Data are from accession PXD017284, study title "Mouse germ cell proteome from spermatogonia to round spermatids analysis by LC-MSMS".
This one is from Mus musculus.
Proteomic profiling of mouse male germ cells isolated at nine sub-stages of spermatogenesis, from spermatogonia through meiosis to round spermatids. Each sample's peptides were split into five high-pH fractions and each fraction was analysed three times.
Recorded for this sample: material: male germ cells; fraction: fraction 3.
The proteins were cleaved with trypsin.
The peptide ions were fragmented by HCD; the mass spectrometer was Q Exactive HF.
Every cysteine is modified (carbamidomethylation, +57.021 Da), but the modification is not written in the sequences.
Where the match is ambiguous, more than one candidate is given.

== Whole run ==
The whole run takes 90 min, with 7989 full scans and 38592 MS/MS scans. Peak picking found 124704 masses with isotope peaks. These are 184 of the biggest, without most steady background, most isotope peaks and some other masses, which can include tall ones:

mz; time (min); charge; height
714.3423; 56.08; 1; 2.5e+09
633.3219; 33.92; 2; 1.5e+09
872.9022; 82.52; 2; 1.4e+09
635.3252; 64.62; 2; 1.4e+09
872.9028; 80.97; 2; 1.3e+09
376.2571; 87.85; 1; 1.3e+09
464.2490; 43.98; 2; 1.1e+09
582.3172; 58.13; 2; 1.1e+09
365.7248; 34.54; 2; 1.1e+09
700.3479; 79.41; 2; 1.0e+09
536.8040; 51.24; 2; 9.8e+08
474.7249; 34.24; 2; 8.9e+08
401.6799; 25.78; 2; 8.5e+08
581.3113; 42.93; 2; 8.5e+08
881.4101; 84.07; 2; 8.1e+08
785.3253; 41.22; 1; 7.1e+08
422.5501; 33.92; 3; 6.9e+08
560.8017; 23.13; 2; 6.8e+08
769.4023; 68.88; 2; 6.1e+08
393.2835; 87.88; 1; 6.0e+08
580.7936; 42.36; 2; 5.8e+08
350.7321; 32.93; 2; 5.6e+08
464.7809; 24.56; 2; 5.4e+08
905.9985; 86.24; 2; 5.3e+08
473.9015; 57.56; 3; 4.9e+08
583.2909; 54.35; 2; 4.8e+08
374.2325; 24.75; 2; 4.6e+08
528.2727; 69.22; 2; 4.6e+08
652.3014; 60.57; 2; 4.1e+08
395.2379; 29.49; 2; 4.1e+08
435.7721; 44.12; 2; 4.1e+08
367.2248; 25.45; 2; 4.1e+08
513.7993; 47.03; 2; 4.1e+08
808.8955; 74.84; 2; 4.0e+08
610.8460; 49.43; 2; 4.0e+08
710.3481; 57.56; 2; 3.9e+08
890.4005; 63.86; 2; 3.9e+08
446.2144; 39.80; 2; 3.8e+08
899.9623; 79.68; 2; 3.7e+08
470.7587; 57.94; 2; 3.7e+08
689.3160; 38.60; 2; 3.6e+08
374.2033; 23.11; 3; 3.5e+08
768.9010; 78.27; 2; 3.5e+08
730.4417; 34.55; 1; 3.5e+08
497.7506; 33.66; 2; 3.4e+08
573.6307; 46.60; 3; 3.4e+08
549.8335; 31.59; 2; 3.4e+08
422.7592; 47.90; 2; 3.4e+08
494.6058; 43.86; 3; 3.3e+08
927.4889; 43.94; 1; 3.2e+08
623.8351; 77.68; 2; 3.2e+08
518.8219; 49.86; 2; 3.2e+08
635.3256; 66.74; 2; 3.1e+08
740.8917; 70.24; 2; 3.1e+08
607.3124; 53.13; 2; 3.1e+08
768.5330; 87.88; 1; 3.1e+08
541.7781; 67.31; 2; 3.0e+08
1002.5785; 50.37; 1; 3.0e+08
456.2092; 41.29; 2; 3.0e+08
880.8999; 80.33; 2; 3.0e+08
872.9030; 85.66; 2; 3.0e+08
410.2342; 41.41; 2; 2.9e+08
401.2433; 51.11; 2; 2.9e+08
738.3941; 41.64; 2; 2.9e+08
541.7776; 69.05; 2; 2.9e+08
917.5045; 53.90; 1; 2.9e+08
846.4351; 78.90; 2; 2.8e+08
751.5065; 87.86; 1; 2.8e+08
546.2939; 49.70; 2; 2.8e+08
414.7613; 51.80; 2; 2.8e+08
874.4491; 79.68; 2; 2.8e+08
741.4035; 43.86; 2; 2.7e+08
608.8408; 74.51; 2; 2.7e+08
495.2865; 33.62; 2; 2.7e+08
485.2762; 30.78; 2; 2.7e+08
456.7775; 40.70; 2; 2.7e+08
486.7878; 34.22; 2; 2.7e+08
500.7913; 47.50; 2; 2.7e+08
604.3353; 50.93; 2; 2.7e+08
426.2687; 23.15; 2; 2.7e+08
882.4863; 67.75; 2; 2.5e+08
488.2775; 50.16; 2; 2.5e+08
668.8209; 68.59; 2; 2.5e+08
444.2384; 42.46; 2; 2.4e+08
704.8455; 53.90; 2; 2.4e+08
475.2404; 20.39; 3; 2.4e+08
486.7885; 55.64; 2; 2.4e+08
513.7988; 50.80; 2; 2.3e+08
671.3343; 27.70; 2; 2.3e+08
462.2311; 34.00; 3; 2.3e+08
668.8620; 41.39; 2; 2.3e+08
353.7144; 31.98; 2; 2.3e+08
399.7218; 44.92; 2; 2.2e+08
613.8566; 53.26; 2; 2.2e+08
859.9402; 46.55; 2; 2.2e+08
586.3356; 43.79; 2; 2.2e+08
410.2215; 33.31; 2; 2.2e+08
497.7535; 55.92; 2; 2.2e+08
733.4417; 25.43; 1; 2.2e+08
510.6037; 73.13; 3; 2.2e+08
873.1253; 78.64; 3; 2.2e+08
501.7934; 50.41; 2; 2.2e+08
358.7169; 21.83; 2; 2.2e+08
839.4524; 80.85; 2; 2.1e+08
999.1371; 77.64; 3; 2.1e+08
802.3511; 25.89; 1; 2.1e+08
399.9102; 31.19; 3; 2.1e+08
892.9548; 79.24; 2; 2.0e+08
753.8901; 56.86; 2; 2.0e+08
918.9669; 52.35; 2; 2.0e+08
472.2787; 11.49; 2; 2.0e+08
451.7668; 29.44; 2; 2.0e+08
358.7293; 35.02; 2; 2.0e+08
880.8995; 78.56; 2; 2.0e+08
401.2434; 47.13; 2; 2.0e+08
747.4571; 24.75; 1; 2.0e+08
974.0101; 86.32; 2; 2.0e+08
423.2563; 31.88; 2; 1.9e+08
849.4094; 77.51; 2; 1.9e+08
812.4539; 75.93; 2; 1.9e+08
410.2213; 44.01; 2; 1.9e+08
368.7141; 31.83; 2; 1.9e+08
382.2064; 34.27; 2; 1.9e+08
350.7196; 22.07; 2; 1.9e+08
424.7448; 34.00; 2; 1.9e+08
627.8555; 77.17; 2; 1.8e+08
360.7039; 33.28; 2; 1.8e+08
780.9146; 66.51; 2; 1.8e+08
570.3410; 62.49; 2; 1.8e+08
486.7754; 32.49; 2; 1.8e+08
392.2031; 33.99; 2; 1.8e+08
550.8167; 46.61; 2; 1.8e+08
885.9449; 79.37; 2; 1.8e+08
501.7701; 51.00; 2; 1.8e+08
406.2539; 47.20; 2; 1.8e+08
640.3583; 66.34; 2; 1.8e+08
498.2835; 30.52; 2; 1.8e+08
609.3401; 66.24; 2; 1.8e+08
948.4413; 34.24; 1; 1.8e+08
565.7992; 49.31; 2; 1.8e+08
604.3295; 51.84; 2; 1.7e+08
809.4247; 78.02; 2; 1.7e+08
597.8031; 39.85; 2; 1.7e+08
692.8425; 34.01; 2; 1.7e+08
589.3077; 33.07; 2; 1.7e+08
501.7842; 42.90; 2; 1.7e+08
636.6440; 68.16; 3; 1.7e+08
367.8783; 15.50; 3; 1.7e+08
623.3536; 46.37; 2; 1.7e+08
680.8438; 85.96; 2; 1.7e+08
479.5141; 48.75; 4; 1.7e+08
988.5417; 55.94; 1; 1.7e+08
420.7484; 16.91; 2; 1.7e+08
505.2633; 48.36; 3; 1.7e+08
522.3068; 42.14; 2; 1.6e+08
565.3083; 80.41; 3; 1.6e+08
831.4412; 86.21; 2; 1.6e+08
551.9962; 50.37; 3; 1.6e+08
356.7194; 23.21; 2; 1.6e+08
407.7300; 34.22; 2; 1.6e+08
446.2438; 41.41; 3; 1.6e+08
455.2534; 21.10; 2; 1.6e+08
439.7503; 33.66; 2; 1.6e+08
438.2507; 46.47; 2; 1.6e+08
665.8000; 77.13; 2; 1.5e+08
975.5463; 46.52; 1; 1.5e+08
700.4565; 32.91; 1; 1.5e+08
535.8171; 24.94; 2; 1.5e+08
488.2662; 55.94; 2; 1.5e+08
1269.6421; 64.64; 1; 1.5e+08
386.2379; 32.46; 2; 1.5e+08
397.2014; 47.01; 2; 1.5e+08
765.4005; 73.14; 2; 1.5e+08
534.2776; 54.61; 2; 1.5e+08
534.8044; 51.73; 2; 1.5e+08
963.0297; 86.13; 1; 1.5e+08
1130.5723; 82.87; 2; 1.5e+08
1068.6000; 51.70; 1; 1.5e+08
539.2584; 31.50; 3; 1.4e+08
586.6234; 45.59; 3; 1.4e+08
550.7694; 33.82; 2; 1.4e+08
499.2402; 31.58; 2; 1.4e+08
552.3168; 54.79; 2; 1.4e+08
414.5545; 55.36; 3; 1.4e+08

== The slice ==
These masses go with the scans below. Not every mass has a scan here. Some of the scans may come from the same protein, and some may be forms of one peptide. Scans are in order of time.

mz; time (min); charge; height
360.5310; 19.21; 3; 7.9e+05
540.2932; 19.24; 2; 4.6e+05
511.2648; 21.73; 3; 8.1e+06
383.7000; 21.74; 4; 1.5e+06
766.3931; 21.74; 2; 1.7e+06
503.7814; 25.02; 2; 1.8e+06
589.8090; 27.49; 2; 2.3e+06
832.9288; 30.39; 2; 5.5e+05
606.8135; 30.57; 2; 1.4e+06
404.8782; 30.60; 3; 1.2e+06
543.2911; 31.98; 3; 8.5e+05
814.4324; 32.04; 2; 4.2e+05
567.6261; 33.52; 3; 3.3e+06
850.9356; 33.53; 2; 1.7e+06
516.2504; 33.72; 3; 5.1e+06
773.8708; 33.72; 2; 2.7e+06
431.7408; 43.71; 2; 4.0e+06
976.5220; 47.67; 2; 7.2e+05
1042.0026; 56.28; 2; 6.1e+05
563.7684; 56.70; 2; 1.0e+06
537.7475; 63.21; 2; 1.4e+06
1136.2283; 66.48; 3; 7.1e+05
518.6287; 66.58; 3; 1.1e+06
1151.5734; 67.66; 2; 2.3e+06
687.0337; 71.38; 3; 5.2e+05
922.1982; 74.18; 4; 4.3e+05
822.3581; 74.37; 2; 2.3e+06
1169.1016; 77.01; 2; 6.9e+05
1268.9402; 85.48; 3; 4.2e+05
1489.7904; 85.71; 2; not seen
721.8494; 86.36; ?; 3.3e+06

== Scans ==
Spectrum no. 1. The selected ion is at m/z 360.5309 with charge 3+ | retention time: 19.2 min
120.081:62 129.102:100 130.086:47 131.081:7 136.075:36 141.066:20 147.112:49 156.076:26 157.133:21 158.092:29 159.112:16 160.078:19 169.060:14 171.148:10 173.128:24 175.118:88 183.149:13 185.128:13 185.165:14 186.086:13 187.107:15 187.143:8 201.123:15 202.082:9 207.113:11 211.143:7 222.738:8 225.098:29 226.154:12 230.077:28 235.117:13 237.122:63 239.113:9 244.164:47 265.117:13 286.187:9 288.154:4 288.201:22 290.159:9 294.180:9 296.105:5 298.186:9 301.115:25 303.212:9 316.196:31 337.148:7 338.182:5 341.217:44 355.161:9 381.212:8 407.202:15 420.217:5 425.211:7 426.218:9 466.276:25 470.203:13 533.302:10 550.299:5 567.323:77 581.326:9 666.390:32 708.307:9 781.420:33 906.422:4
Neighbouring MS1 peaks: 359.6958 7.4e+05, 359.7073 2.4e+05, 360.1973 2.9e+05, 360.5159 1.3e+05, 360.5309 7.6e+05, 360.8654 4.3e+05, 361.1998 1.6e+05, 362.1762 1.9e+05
Peaks accounted for: 175.118 = y1, 303.212 = y2, 466.276 = y3, 567.323 = y4, 666.390 = y5, 781.420 = y6, 185.128 = b2, 158.092 = y1-NH3, 286.187 = y2-NH3, 550.299 = y4-NH3, 157.133 = a2, 301.115 = internal-AND, 136.075 = imm Y
Proposed sequence: LANDVTYKR
P(correct): 0.99
Protein: DNA-binding protein SMUBP-2 (Ighmbp2, P40694)

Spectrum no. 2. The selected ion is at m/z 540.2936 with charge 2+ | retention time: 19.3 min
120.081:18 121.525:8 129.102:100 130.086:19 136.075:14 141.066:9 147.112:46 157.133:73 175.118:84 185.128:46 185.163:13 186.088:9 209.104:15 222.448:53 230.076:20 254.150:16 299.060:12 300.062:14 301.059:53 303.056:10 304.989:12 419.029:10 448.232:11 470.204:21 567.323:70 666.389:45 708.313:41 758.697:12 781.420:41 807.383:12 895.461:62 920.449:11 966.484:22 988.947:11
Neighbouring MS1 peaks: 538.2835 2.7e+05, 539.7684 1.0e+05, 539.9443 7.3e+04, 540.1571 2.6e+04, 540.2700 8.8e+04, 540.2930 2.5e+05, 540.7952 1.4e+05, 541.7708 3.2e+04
Same neutral mass as scan 1, at another charge and at about the same time. Recurring here: scan 1's b2, y1, y4, y5 and y6.
Peaks accounted for: 175.118 = y1, 567.323 = y4, 666.389 = y5, 781.420 = y6, 895.461 = y7, 448.232 = y7 2+, 966.484 = y8, 185.128 = b2, 157.133 = a2, 186.088 = internal-AN, 230.076 = internal-ND, 136.075 = imm Y
Proposed sequence: LANDVTYKR
P(correct): 0.99
Protein: DNA-binding protein SMUBP-2 (Ighmbp2, P40694)

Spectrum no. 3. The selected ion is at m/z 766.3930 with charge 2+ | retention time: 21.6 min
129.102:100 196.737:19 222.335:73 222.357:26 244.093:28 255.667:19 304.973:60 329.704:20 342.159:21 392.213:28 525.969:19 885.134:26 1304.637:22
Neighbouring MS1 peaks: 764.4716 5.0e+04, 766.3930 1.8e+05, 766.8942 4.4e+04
Peaks accounted for: 392.213 = y4, 1304.637 = y12, 129.102 = y1-H2O
Proposed sequence: KVDQLNAAHYSTGK
P(correct): 0.60
Protein: RING-type E3 ubiquitin-protein ligase PPIL2 (Ppil2, Q9D787), if the peptide is right

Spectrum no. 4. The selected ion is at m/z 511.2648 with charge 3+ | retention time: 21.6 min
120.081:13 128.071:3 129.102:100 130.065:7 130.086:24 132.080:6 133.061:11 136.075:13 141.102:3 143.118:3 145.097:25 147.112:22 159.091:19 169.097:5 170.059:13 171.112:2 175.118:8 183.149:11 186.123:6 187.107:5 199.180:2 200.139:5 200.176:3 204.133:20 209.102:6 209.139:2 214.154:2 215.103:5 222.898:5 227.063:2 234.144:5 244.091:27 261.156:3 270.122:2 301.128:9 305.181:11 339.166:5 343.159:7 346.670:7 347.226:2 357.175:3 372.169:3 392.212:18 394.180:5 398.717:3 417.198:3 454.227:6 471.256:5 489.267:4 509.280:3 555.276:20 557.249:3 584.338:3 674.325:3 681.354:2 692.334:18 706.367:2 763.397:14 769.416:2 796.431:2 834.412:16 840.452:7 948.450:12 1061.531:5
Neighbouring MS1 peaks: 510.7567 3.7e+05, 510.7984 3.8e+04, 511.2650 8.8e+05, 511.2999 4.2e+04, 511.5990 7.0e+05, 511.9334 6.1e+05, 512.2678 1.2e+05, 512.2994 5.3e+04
Peaks accounted for: 147.112 = y1, 204.133 = y2, 305.181 = y3, 392.212 = y4, 555.276 = y5, 692.334 = y6, 346.670 = y6 2+, 834.412 = y8, 948.450 = y9, 1061.531 = y10, 471.256 = b4, 584.338 = b5, 769.416 = b7, 840.452 = b8, 129.102 = y1-H2O, 130.086 = y1-NH3, 186.123 = y2-H2O, 187.107 = y2-NH3, 674.325 = y6-H2O, 454.227 = b4-NH3, 681.354 = b6-NH3, 200.176 = a2, 343.159 = internal-VDQ, 357.175 = internal-DQL, 394.180 = internal-NAAH, 136.075 = imm Y
Proposed sequence: KVDQLNAAHYSTGK
P(correct): 0.99
Protein: RING-type E3 ubiquitin-protein ligase PPIL2 (Ppil2, Q9D787)

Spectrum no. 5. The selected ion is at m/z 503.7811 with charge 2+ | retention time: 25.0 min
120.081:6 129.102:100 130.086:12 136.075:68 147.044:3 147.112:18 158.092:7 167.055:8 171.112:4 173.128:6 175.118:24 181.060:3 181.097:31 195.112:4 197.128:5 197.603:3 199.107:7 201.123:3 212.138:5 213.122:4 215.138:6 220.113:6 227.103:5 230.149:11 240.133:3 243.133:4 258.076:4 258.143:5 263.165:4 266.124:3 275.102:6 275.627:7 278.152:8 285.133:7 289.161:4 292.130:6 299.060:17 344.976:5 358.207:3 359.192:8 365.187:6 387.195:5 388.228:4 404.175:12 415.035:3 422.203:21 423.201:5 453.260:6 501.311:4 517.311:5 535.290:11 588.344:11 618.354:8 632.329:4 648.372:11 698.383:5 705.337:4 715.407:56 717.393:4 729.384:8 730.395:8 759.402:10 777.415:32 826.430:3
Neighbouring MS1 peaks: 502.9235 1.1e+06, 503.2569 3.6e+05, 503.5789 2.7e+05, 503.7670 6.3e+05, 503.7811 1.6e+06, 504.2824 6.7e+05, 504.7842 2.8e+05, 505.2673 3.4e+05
Peaks accounted for: 147.112 = y1, 278.152 = y2, 365.187 = y3, 422.203 = y4, 535.290 = y5, 648.372 = y6, 777.415 = y7, 453.260 = y8 2+, 230.149 = b2, 359.192 = b3, 129.102 = y1-H2O, 130.086 = y1-NH3, 759.402 = y7-H2O, 212.138 = b2-H2O, 213.122 = b2-NH3, 240.133 = internal-IGS-H2O, 258.143 = internal-IGS
Proposed sequence: TKELIGSMK
P(correct): 0.99
Protein: U3 small nucleolar RNA-associated protein 18 homolog (Utp18, Q5SSI6)

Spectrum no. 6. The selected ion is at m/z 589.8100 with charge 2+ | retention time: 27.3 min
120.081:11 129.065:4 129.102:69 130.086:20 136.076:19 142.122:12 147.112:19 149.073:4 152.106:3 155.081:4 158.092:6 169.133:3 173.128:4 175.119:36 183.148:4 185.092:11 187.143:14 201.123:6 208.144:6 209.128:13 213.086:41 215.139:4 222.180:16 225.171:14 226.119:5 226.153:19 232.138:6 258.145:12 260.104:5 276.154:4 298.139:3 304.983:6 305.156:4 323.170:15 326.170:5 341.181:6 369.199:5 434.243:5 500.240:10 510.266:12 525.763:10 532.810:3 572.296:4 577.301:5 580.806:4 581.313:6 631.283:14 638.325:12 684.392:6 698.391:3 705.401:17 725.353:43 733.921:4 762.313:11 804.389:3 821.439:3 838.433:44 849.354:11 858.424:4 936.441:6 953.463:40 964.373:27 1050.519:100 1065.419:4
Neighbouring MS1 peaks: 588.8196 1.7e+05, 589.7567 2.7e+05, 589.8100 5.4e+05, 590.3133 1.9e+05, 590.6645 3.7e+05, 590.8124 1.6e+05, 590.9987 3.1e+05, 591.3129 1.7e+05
Peaks accounted for: 175.119 = y1, 510.266 = y4, 638.325 = y5, 725.353 = y6, 838.433 = y7, 953.463 = y8, 1050.519 = y9, 525.763 = y9 2+, 226.153 = b2, 341.181 = b3, 158.092 = y1-NH3, 305.156 = y2-NH3, 936.441 = y8-NH3, 208.144 = b2-H2O, 209.128 = b2-NH3, 323.170 = b3-H2O, 580.806 = precursor-H2O 2+, 173.128 = internal-IS-CO, 185.092 = internal-PD-CO, 201.123 = internal-IS, 213.086 = internal-PD, 326.170 = internal-PDI, 120.081 = imm F
Proposed sequence: KPDISQTSFR
P(correct): 0.99
Protein: RING-type E3 ubiquitin-protein ligase PPIL2 (Ppil2, Q9D787)

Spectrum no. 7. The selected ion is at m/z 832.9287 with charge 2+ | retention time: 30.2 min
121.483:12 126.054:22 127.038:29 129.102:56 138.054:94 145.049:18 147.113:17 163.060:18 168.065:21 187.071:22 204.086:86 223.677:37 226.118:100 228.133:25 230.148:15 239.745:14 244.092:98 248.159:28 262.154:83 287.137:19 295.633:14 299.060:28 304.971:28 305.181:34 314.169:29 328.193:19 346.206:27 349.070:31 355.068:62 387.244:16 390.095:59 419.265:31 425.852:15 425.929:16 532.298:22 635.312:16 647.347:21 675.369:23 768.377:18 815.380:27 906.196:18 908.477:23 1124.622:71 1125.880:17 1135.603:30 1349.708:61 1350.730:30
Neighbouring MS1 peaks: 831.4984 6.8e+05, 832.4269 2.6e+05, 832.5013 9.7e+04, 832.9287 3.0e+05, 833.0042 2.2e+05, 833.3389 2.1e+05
Peaks accounted for: 147.113 = y1, 248.159 = y2, 532.298 = y4, 1124.622 = y9, 1349.708 = y11, 675.369 = y11 2+, 187.071 = b2, 244.092 = b3, 635.312 = b12 2+, 129.102 = y1-H2O, 230.148 = y2-H2O, 226.118 = internal-GAP
Proposed sequence: ADGAPQPLRPEHFTK via the M+1 peak
P(correct): 0.99
Protein: Calmodulin-regulated spectrin-associated protein 1 (Camsap1, A2AHC3)

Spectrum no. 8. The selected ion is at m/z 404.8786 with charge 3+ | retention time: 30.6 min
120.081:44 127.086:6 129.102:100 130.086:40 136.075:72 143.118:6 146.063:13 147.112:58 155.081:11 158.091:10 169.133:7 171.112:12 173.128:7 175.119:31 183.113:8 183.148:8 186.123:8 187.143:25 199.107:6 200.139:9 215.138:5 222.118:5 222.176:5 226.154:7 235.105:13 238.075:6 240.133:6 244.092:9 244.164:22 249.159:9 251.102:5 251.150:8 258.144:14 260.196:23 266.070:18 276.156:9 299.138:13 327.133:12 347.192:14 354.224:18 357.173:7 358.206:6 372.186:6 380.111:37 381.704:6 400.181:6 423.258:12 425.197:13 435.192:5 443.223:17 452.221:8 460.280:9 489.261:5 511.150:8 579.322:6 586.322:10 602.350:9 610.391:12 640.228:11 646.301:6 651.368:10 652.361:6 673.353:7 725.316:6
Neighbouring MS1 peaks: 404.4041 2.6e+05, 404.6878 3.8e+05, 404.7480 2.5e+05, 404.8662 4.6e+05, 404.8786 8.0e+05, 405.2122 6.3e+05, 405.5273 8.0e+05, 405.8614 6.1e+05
Peaks accounted for: 147.112 = y1, 260.196 = y2, 423.258 = y3, 586.322 = y4, 673.353 = y5, 200.139 = b2, 443.223 = b4, 222.118 = b4 2+, 129.102 = y1-H2O, 130.086 = y1-NH3, 183.113 = b2-NH3, 372.186 = internal-KQD, 136.075 = imm Y
Proposed sequence: AKQDPSYYLK
P(correct): 0.99
Protein: RING-type E3 ubiquitin-protein ligase PPIL2 (Ppil2, Q9D787)

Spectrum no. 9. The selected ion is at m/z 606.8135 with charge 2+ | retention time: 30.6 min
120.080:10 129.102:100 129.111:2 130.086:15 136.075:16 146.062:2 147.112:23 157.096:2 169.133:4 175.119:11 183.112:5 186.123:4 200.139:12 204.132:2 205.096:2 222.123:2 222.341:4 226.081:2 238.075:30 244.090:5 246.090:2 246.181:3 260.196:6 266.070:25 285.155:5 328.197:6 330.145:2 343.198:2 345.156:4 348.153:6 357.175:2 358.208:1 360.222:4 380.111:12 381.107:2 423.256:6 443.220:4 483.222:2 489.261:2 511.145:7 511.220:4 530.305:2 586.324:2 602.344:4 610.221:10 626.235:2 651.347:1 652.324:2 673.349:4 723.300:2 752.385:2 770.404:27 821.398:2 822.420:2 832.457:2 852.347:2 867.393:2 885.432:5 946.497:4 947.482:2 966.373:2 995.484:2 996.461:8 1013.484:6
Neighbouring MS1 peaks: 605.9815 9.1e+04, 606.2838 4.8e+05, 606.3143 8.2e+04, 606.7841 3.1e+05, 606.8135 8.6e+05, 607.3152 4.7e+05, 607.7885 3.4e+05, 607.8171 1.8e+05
Same neutral mass as scan 8, at another charge and at about the same time. Recurring here: scan 8's b2, b4, y1, y2, y3, y4 and y5.
Peaks accounted for: 147.112 = y1, 260.196 = y2, 423.256 = y3, 586.324 = y4, 673.349 = y5, 770.404 = y6, 885.432 = y7, 1013.484 = y8, 200.139 = b2, 328.197 = b3, 443.220 = b4, 129.102 = y1-H2O, 130.086 = y1-NH3, 752.385 = y6-H2O, 995.484 = y8-H2O, 996.461 = y8-NH3, 183.112 = b2-NH3, 330.145 = internal-PSY-H2O, 348.153 = internal-PSY, 511.220 = internal-PSYY, 136.075 = imm Y
Proposed sequence: AKQDPSYYLK
P(correct): 0.99
Protein: RING-type E3 ubiquitin-protein ligase PPIL2 (Ppil2, Q9D787)

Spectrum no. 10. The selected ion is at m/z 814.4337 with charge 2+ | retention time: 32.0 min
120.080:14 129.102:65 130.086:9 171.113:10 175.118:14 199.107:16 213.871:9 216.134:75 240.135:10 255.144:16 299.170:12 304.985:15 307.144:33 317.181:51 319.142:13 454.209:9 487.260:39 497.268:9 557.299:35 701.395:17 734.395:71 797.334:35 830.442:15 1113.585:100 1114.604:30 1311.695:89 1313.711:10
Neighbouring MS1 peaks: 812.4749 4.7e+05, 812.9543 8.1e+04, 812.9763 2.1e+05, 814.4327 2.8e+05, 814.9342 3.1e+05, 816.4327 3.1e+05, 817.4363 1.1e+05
Peaks accounted for: 175.118 = y1, 487.260 = y4, 701.395 = y6, 830.442 = y7, 1113.585 = y10, 557.299 = y10 2+, 1311.695 = y12, 216.134 = b2, 317.181 = b3, 199.107 = b2-NH3, 299.170 = b3-H2O, 497.268 = b5-H2O
Proposed sequence: SKTPTPSVETLPQSR
P(correct): 0.99
Protein: Calmodulin-regulated spectrin-associated protein 1 (Camsap1, A2AHC3)

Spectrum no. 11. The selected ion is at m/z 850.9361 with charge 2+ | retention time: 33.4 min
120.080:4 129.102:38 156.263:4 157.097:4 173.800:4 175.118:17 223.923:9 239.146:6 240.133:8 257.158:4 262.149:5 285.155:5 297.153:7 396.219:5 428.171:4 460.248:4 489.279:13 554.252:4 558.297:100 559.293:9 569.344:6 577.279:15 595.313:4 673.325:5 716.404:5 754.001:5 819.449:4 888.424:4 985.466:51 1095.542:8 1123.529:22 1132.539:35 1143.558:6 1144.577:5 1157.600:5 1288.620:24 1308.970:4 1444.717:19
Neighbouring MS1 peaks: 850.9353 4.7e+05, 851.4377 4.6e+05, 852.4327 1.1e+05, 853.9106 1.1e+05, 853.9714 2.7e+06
Peaks accounted for: 175.118 = y1, 262.149 = y2, 558.297 = y5, 673.325 = y6, 888.424 = y8, 985.466 = y9, 1132.539 = y10, 1288.620 = y12, 1444.717 = y14, 257.158 = b2, 569.344 = b6, 716.404 = b7, 1143.558 = b11, 239.146 = b2-H2O, 240.133 = b2-NH3, 297.153 = b3-NH3, 396.219 = b4-NH3, 129.102 = internal-GV-CO, 157.097 = internal-GV, 285.155 = internal-QGV, 120.080 = imm F
Proposed sequence: KQGVGVFPSQDPAQSR
P(correct): 0.99
Protein: a variant or close relative of Synergin gamma (Synrg, Q5SV85)

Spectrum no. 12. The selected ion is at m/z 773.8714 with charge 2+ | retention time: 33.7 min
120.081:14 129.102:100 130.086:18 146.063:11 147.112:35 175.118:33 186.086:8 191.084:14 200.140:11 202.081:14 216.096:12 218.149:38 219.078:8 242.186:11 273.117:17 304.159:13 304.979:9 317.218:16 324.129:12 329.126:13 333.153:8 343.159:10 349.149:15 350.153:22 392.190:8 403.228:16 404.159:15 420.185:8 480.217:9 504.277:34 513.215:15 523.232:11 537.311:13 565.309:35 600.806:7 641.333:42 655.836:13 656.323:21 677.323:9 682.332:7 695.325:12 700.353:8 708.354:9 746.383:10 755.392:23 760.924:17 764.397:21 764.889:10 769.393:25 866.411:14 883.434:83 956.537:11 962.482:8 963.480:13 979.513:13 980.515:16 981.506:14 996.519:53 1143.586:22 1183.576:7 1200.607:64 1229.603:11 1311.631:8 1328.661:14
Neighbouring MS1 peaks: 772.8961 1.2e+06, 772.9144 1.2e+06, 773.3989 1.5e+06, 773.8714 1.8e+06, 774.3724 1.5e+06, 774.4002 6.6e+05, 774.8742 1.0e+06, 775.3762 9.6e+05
Peaks accounted for: 175.118 = y1, 304.159 = y2, 403.228 = y3, 504.277 = y4, 641.333 = y5, 769.393 = y6, 883.434 = y7, 996.519 = y8, 1143.586 = y9, 1200.607 = y10, 600.806 = y10 2+, 1328.661 = y11, 708.354 = y12 2+, 219.078 = b2, 404.159 = b4, 866.411 = y7-NH3, 1183.576 = y10-NH3, 1311.631 = y11-NH3, 655.836 = y11-H2O 2+, 656.323 = y11-NH3 2+, 329.126 = b3-H2O, 191.084 = a2, 186.086 = internal-QG, 216.096 = internal-SQ, 273.117 = internal-SQG, 333.153 = internal-QGF, 420.185 = internal-SQGF, 120.081 = imm F
Proposed sequence: MSQGFINQHTVER
P(correct): 0.99
Protein: Zinc finger CCCH domain-containing protein 8 (Zc3h8, Q9JJ48)

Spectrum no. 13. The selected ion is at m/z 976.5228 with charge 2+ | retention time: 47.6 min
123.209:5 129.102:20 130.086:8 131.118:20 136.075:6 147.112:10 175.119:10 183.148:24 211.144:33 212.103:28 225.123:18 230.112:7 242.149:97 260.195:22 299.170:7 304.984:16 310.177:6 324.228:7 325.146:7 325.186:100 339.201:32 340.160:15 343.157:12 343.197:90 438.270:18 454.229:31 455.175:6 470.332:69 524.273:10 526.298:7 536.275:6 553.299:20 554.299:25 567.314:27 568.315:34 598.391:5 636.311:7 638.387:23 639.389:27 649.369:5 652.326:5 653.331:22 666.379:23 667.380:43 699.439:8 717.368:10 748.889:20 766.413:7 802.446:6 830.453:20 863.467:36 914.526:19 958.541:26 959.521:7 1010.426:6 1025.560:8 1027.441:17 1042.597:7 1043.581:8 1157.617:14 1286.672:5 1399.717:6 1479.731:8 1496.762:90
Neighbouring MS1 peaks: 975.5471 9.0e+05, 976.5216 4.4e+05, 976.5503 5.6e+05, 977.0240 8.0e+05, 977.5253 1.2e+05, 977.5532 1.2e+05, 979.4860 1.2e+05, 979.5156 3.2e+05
Peaks accounted for: 147.112 = y1, 260.195 = y2, 470.332 = y4, 598.391 = y5, 699.439 = y6, 914.526 = y8, 1042.597 = y9, 1157.617 = y10, 1399.717 = y12, 1496.762 = y13, 748.889 = y13 2+, 242.149 = b2, 343.197 = b3, 667.380 = b6, 129.102 = y1-H2O, 130.086 = y1-NH3, 1025.560 = y9-NH3, 1479.731 = y13-NH3, 225.123 = b2-NH3, 325.186 = b3-H2O, 438.270 = b4-H2O, 649.369 = b6-H2O, 183.148 = internal-LP-CO, 211.144 = internal-LP, 212.103 = internal-PN, 230.112 = internal-QT, 324.228 = internal-PLL, 339.201 = internal-QPL, 340.160 = internal-PNQ
Proposed sequence: IQTLPNQN[+0.9840]QSQTQPLLK
P(correct): 0.95
Protein: Cell division cycle and apoptosis regulator protein 1 (Ccar1, Q8CH18)

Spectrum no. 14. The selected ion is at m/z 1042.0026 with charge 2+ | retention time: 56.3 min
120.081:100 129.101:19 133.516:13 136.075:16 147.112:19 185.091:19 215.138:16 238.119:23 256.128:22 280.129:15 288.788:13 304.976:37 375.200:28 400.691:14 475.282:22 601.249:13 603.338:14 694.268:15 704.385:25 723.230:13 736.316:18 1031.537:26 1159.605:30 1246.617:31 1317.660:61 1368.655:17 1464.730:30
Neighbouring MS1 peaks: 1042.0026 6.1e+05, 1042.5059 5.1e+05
Peaks accounted for: 147.112 = y1, 475.282 = y4, 603.338 = y5, 704.385 = y6, 1031.537 = y9, 1159.605 = y11, 1246.617 = y12, 1317.660 = y13, 1464.730 = y14, 129.101 = y1-H2O, 601.249 = b6-H2O, 185.091 = internal-PS, 256.128 = internal-PSA, 120.081 = imm F
Proposed sequence: DTFPSAFASGAAQQTQTQVK
P(correct): 0.90
Protein: Synergin gamma (Synrg, Q5SV85)

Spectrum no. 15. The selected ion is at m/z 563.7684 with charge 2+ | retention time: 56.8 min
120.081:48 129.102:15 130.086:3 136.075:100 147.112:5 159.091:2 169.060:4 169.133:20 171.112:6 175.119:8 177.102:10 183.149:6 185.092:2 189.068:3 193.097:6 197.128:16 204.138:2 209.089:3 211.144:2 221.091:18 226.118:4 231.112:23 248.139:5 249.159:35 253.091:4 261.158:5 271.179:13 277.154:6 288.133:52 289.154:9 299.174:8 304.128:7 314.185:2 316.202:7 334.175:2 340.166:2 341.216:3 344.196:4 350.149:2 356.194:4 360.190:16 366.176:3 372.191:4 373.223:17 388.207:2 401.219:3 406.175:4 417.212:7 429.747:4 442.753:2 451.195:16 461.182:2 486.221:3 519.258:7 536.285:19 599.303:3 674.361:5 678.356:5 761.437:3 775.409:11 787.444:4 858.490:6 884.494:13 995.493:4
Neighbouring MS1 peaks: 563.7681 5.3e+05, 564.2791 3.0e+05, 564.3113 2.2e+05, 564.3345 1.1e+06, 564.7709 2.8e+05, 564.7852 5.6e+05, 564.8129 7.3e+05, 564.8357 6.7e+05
Peaks accounted for: 175.119 = y1, 678.356 = y5, 775.409 = y6, 388.207 = y6 2+, 995.493 = y8, 189.068 = b2, 271.179 = y2-NH3, 120.081 = imm F, 136.075 = imm Y
Proposed sequence: MGYPNEFLR
P(correct): 0.99
Protein: Polyhomeotic-like protein 3 (Phc3, Q8CHP6)

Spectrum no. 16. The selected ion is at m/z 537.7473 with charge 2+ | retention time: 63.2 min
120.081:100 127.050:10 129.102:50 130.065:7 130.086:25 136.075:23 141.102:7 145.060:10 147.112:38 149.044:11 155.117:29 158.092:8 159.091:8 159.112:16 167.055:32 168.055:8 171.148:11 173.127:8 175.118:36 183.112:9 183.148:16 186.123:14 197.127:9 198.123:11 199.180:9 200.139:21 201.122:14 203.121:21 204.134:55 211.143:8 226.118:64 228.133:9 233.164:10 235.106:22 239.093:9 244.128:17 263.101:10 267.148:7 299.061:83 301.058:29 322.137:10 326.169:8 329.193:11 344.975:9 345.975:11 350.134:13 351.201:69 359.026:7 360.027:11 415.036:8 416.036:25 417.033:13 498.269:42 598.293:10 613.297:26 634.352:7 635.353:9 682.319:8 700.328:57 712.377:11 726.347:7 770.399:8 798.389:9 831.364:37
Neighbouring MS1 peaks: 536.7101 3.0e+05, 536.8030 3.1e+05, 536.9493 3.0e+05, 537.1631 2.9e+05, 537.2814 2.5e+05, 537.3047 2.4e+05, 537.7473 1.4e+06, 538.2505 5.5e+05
Peaks accounted for: 147.112 = y1, 204.134 = y2, 351.201 = y3, 498.269 = y4, 613.297 = y5, 700.328 = y6, 831.364 = y7, 145.060 = b2, 244.128 = b3, 129.102 = y1-H2O, 130.086 = y1-NH3, 186.123 = y2-H2O, 682.319 = y6-H2O, 127.050 = b2-H2O, 226.118 = b3-H2O, 235.106 = internal-N[+0.9840]F-CO, 263.101 = internal-N[+0.9840]F, 350.134 = internal-SN[+0.9840]F, 120.081 = imm F
Proposed sequence: GSVMSN[+0.9840]FFGK
P(correct): 0.99
Protein: DNA polymerase delta subunit 3 (Pold3, Q9EQ28)

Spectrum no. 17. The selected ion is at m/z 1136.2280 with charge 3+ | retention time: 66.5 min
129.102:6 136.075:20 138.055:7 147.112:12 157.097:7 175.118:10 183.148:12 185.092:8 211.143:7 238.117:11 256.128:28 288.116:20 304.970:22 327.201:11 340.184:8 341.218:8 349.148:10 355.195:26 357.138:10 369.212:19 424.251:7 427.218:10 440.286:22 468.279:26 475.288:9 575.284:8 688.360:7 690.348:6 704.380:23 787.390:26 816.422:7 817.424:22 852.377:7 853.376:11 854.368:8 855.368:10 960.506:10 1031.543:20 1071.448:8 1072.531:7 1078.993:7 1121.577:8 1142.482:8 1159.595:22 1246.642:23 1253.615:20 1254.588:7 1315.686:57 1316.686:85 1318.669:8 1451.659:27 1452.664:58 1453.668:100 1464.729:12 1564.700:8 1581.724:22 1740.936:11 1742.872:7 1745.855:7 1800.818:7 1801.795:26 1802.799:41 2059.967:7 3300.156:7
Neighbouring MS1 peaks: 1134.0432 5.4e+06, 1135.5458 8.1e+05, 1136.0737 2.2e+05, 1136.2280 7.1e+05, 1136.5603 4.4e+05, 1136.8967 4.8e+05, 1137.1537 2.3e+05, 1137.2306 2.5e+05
Peaks accounted for: 147.112 = y1, 475.288 = y4, 960.506 = y8, 1031.543 = y9, 1159.595 = y11, 1246.642 = y12, 1464.729 = y14, 1253.615 = y24 2+, 288.116 = b3, 129.102 = y1-H2O, 357.138 = b4-H2O
Proposed sequence: TADSVSPLEPPTKDTFPSAFASGAAQQTQTQVK via the M+1 peak
P(correct): 0.90
Protein: Synergin gamma (Synrg, Q5SV85)

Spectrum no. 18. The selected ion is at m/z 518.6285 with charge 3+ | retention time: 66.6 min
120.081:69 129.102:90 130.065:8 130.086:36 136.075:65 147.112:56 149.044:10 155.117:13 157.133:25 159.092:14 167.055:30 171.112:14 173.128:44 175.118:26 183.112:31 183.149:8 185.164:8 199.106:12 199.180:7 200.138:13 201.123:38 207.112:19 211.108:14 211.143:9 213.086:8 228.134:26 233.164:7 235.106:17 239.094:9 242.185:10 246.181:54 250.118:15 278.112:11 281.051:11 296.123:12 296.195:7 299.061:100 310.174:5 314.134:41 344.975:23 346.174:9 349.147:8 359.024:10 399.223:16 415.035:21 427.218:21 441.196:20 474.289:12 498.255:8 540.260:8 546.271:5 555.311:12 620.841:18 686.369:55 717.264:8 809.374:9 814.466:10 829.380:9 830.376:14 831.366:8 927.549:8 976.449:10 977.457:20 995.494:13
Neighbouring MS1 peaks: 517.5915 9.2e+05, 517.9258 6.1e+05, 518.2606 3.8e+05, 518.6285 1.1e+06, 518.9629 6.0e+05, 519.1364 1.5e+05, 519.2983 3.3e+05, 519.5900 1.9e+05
Peaks accounted for: 147.112 = y1, 246.181 = y2, 474.289 = y4, 686.369 = y6, 814.466 = y7, 927.549 = y8, 620.841 = y11 2+, 201.123 = b2, 129.102 = y1-H2O, 130.086 = y1-NH3, 399.223 = y7-NH3 2+, 183.112 = b2-H2O, 296.195 = b3-H2O, 173.128 = a2, 296.123 = internal-PTD-H2O, 314.134 = internal-PTD, 427.218 = internal-LPTD, 441.196 = internal-PDLD, 555.311 = internal-PTDLK
Proposed sequence: LSLPTDLKPDLDVK
P(correct): 0.99
Protein: Syntaxin-binding protein 5 (Stxbp5, Q8K400)

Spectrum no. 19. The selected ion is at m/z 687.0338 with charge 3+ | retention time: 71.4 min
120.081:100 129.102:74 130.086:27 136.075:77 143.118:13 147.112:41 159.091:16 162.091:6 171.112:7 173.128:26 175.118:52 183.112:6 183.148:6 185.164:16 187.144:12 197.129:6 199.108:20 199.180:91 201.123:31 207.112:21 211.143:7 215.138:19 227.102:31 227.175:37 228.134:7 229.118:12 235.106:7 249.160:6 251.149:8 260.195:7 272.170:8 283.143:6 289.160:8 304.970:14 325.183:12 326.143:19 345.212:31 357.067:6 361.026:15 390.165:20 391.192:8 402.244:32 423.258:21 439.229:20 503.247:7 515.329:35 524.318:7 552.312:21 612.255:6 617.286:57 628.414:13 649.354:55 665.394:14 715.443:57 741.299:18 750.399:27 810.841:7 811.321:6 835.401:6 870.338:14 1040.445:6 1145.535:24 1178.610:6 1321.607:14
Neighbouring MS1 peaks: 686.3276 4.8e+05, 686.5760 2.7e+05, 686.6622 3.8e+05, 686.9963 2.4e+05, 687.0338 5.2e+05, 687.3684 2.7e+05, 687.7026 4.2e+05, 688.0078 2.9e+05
Peaks accounted for: 147.112 = y1, 260.195 = y2, 423.258 = y3, 649.354 = y5, 325.183 = y5 2+, 750.399 = y6, 227.175 = b2, 552.312 = b5, 665.394 = b6, 129.102 = y1-H2O, 130.086 = y1-NH3, 1178.610 = b11-H2O, 199.180 = a2, 524.318 = a5, 326.143 = internal-STH, 390.165 = internal-PEY, 439.229 = internal-LSTH, 503.247 = internal-PEYL, 136.075 = imm Y
Proposed sequence: ILSTHLLESDSLTPEYLK
P(correct): 0.90
Protein: Circadian locomoter output cycles protein kaput (Clock, O08785)

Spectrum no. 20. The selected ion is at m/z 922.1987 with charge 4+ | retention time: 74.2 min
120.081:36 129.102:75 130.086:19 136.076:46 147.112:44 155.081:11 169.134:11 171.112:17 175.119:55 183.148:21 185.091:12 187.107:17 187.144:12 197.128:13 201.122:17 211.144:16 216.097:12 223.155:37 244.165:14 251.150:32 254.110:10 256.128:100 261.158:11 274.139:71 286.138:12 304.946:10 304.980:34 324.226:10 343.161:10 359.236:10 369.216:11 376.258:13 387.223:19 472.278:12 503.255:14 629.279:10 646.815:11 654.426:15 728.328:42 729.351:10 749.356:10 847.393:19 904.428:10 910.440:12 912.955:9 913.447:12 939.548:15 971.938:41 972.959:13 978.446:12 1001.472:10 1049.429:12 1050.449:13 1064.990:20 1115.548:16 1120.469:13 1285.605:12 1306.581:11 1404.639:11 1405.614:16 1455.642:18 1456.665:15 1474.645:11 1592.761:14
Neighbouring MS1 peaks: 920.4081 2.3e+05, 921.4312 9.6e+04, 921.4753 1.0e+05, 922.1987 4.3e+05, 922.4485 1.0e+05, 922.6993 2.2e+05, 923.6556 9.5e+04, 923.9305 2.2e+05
Peaks accounted for: 175.119 = y1, 503.255 = y5, 847.393 = y9, 629.279 = y13 2+, 1455.642 = y15, 728.328 = y15 2+, 971.938 = y20 2+, 1064.990 = y22 2+, 1285.605 = y27 2+, 274.139 = b3, 387.223 = b4, 1456.665 = y31-H2O 2+, 1592.761 = y34-NH3 2+, 256.128 = b3-H2O, 369.216 = b4-H2O, 216.097 = internal-TGG, 343.161 = internal-SAPS
Proposed sequence: SSVLPSALTTSAPSSAVSVVSSVDPTHASDTGGESPGSR via the M+1 peak
P(correct): 0.90
Protein: Lipopolysaccharide-responsive and beige-like anchor protein (Lrba, Q9ESE1)

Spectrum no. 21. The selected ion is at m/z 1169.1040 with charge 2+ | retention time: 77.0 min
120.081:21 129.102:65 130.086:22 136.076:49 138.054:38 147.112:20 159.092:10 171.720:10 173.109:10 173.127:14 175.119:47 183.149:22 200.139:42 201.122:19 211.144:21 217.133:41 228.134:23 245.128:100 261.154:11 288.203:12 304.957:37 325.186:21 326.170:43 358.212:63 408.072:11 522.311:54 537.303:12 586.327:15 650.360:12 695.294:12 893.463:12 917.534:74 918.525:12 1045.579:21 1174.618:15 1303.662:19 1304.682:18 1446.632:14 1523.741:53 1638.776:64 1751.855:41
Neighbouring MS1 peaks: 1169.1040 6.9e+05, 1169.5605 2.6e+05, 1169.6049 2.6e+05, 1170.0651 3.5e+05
Peaks accounted for: 175.119 = y1, 288.203 = y2, 522.311 = y4, 650.360 = y5, 917.534 = y8, 1045.579 = y9, 1174.618 = y10, 1303.662 = y11, 1523.741 = y13, 1638.776 = y14, 1751.855 = y15, 228.134 = b2, 325.186 = b3, 200.139 = a2, 183.149 = internal-LP-CO, 211.144 = internal-LP, 217.133 = internal-PF-CO, 245.128 = internal-PF, 358.212 = internal-LPF, 120.081 = imm F, 136.076 = imm Y
Proposed sequence: NLPFLIDGYEEQPGLQPHIR via the M+1 peak
P(correct): 0.99
Protein: Tetratricopeptide repeat domain 13 (Ttc13, A0A1L1SSC7)

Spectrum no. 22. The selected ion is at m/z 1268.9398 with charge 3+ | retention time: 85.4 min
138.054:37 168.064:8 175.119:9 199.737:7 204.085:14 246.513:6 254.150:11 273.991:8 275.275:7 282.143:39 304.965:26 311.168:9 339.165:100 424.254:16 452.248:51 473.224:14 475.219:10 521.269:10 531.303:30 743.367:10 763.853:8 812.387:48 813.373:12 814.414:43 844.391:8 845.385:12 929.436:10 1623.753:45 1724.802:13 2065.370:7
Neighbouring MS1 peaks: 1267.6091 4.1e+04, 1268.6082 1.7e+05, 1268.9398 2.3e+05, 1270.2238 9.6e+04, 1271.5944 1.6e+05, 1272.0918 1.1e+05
Peaks accounted for: no ion series assigned
Proposed sequence: not identified

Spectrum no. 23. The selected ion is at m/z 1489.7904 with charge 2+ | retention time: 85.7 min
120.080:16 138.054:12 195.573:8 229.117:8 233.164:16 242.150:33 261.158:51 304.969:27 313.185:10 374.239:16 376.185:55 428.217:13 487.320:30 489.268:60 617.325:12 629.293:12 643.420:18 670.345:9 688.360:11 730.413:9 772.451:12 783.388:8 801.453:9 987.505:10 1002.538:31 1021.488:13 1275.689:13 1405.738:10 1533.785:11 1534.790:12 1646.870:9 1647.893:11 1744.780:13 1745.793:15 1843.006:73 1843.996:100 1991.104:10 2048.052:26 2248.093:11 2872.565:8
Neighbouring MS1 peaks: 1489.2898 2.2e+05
Peaks accounted for: 487.320 = y4, 643.420 = y6, 772.451 = y7, 1002.538 = y9, 1533.785 = y14, 1646.870 = y15, 1843.006 = y17, 261.158 = b2, 374.239 = b3, 489.268 = b4, 730.413 = b6, 801.453 = b7, 987.505 = b9, 233.164 = a2, 229.117 = internal-LD, 242.150 = internal-LQ, 313.185 = internal-LQA, 376.185 = internal-FLD, 120.080 = imm F, 1534.790 = y14 isotope, 1843.996 = y17 isotope
Proposed sequence: IFLDLQAEGFPVIETSTLTEEGVIQVK via the M+2 peak
P(correct): 0.99
Protein: GTP-binding protein 4 (Gtpbp4, Q99ME9)

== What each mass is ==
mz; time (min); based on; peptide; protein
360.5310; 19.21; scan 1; LANDVTYKR; Ighmbp2
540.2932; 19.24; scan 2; LANDVTYKR; Ighmbp2
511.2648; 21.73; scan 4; KVDQLNAAHYSTGK; Ppil2
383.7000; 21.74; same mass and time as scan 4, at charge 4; KVDQLNAAHYSTGK; Ppil2
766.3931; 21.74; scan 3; KVDQLNAAHYSTGK (uncertain); Ppil2, if the peptide is right
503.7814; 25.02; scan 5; TKELIGSMK; Utp18
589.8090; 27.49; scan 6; KPDISQTSFR; Ppil2
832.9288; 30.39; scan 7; ADGAPQPLRPEHFTK via the M+1 peak; Camsap1
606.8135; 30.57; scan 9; AKQDPSYYLK; Ppil2
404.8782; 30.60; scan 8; AKQDPSYYLK; Ppil2
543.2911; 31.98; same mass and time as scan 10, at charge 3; SKTPTPSVETLPQSR; Camsap1
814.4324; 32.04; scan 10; SKTPTPSVETLPQSR; Camsap1
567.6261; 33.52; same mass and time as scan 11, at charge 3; KQGVGVFPSQDPAQSR; a variant or close relative of Synrg
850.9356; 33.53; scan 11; KQGVGVFPSQDPAQSR; a variant or close relative of Synrg
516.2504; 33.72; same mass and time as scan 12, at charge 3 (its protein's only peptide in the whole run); MSQGFINQHTVER; Zc3h8 (rests on one peptide)
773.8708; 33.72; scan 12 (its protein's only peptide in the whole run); MSQGFINQHTVER; Zc3h8 (rests on one peptide)
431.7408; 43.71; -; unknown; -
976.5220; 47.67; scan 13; IQTLPNQN[+0.9840]QSQTQPLLK; Ccar1
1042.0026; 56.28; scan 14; DTFPSAFASGAAQQTQTQVK; Synrg
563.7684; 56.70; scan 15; MGYPNEFLR; Phc3
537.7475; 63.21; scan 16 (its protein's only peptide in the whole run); GSVMSN[+0.9840]FFGK; Pold3 (rests on one peptide)
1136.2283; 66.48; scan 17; TADSVSPLEPPTKDTFPSAFASGAAQQTQTQVK via the M+1 peak; Synrg
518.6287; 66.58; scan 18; LSLPTDLKPDLDVK; Stxbp5
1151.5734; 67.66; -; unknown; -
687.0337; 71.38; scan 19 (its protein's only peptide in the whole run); ILSTHLLESDSLTPEYLK; Clock (rests on one peptide)
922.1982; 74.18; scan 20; SSVLPSALTTSAPSSAVSVVSSVDPTHASDTGGESPGSR via the M+1 peak; Lrba
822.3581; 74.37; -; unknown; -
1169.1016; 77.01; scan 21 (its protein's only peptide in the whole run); NLPFLIDGYEEQPGLQPHIR via the M+1 peak; Ttc13 (rests on one peptide)
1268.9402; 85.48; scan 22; unknown; -
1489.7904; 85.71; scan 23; IFLDLQAEGFPVIETSTLTEEGVIQVK via the M+2 peak; Gtpbp4
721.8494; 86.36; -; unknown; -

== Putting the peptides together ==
- Scans 4, 6, 8 and 9: 3 peptides of RING-type E3 ubiquitin-protein ligase PPIL2 (Ppil2, Q9D787). These scans cover residues 26-35, 189-198 and 232-245 of its 521 residues. Scan 3 may belong here too.
- Scans 7 and 10: 2 peptides of Calmodulin-regulated spectrin-associated protein 1 (Camsap1, A2AHC3). These scans cover residues 920-934 and 1109-1123 of its 1581 residues.
- Scans 11, 14 and 17: 3 peptides of Synergin gamma (Synrg, Q5SV85) or of its close relatives.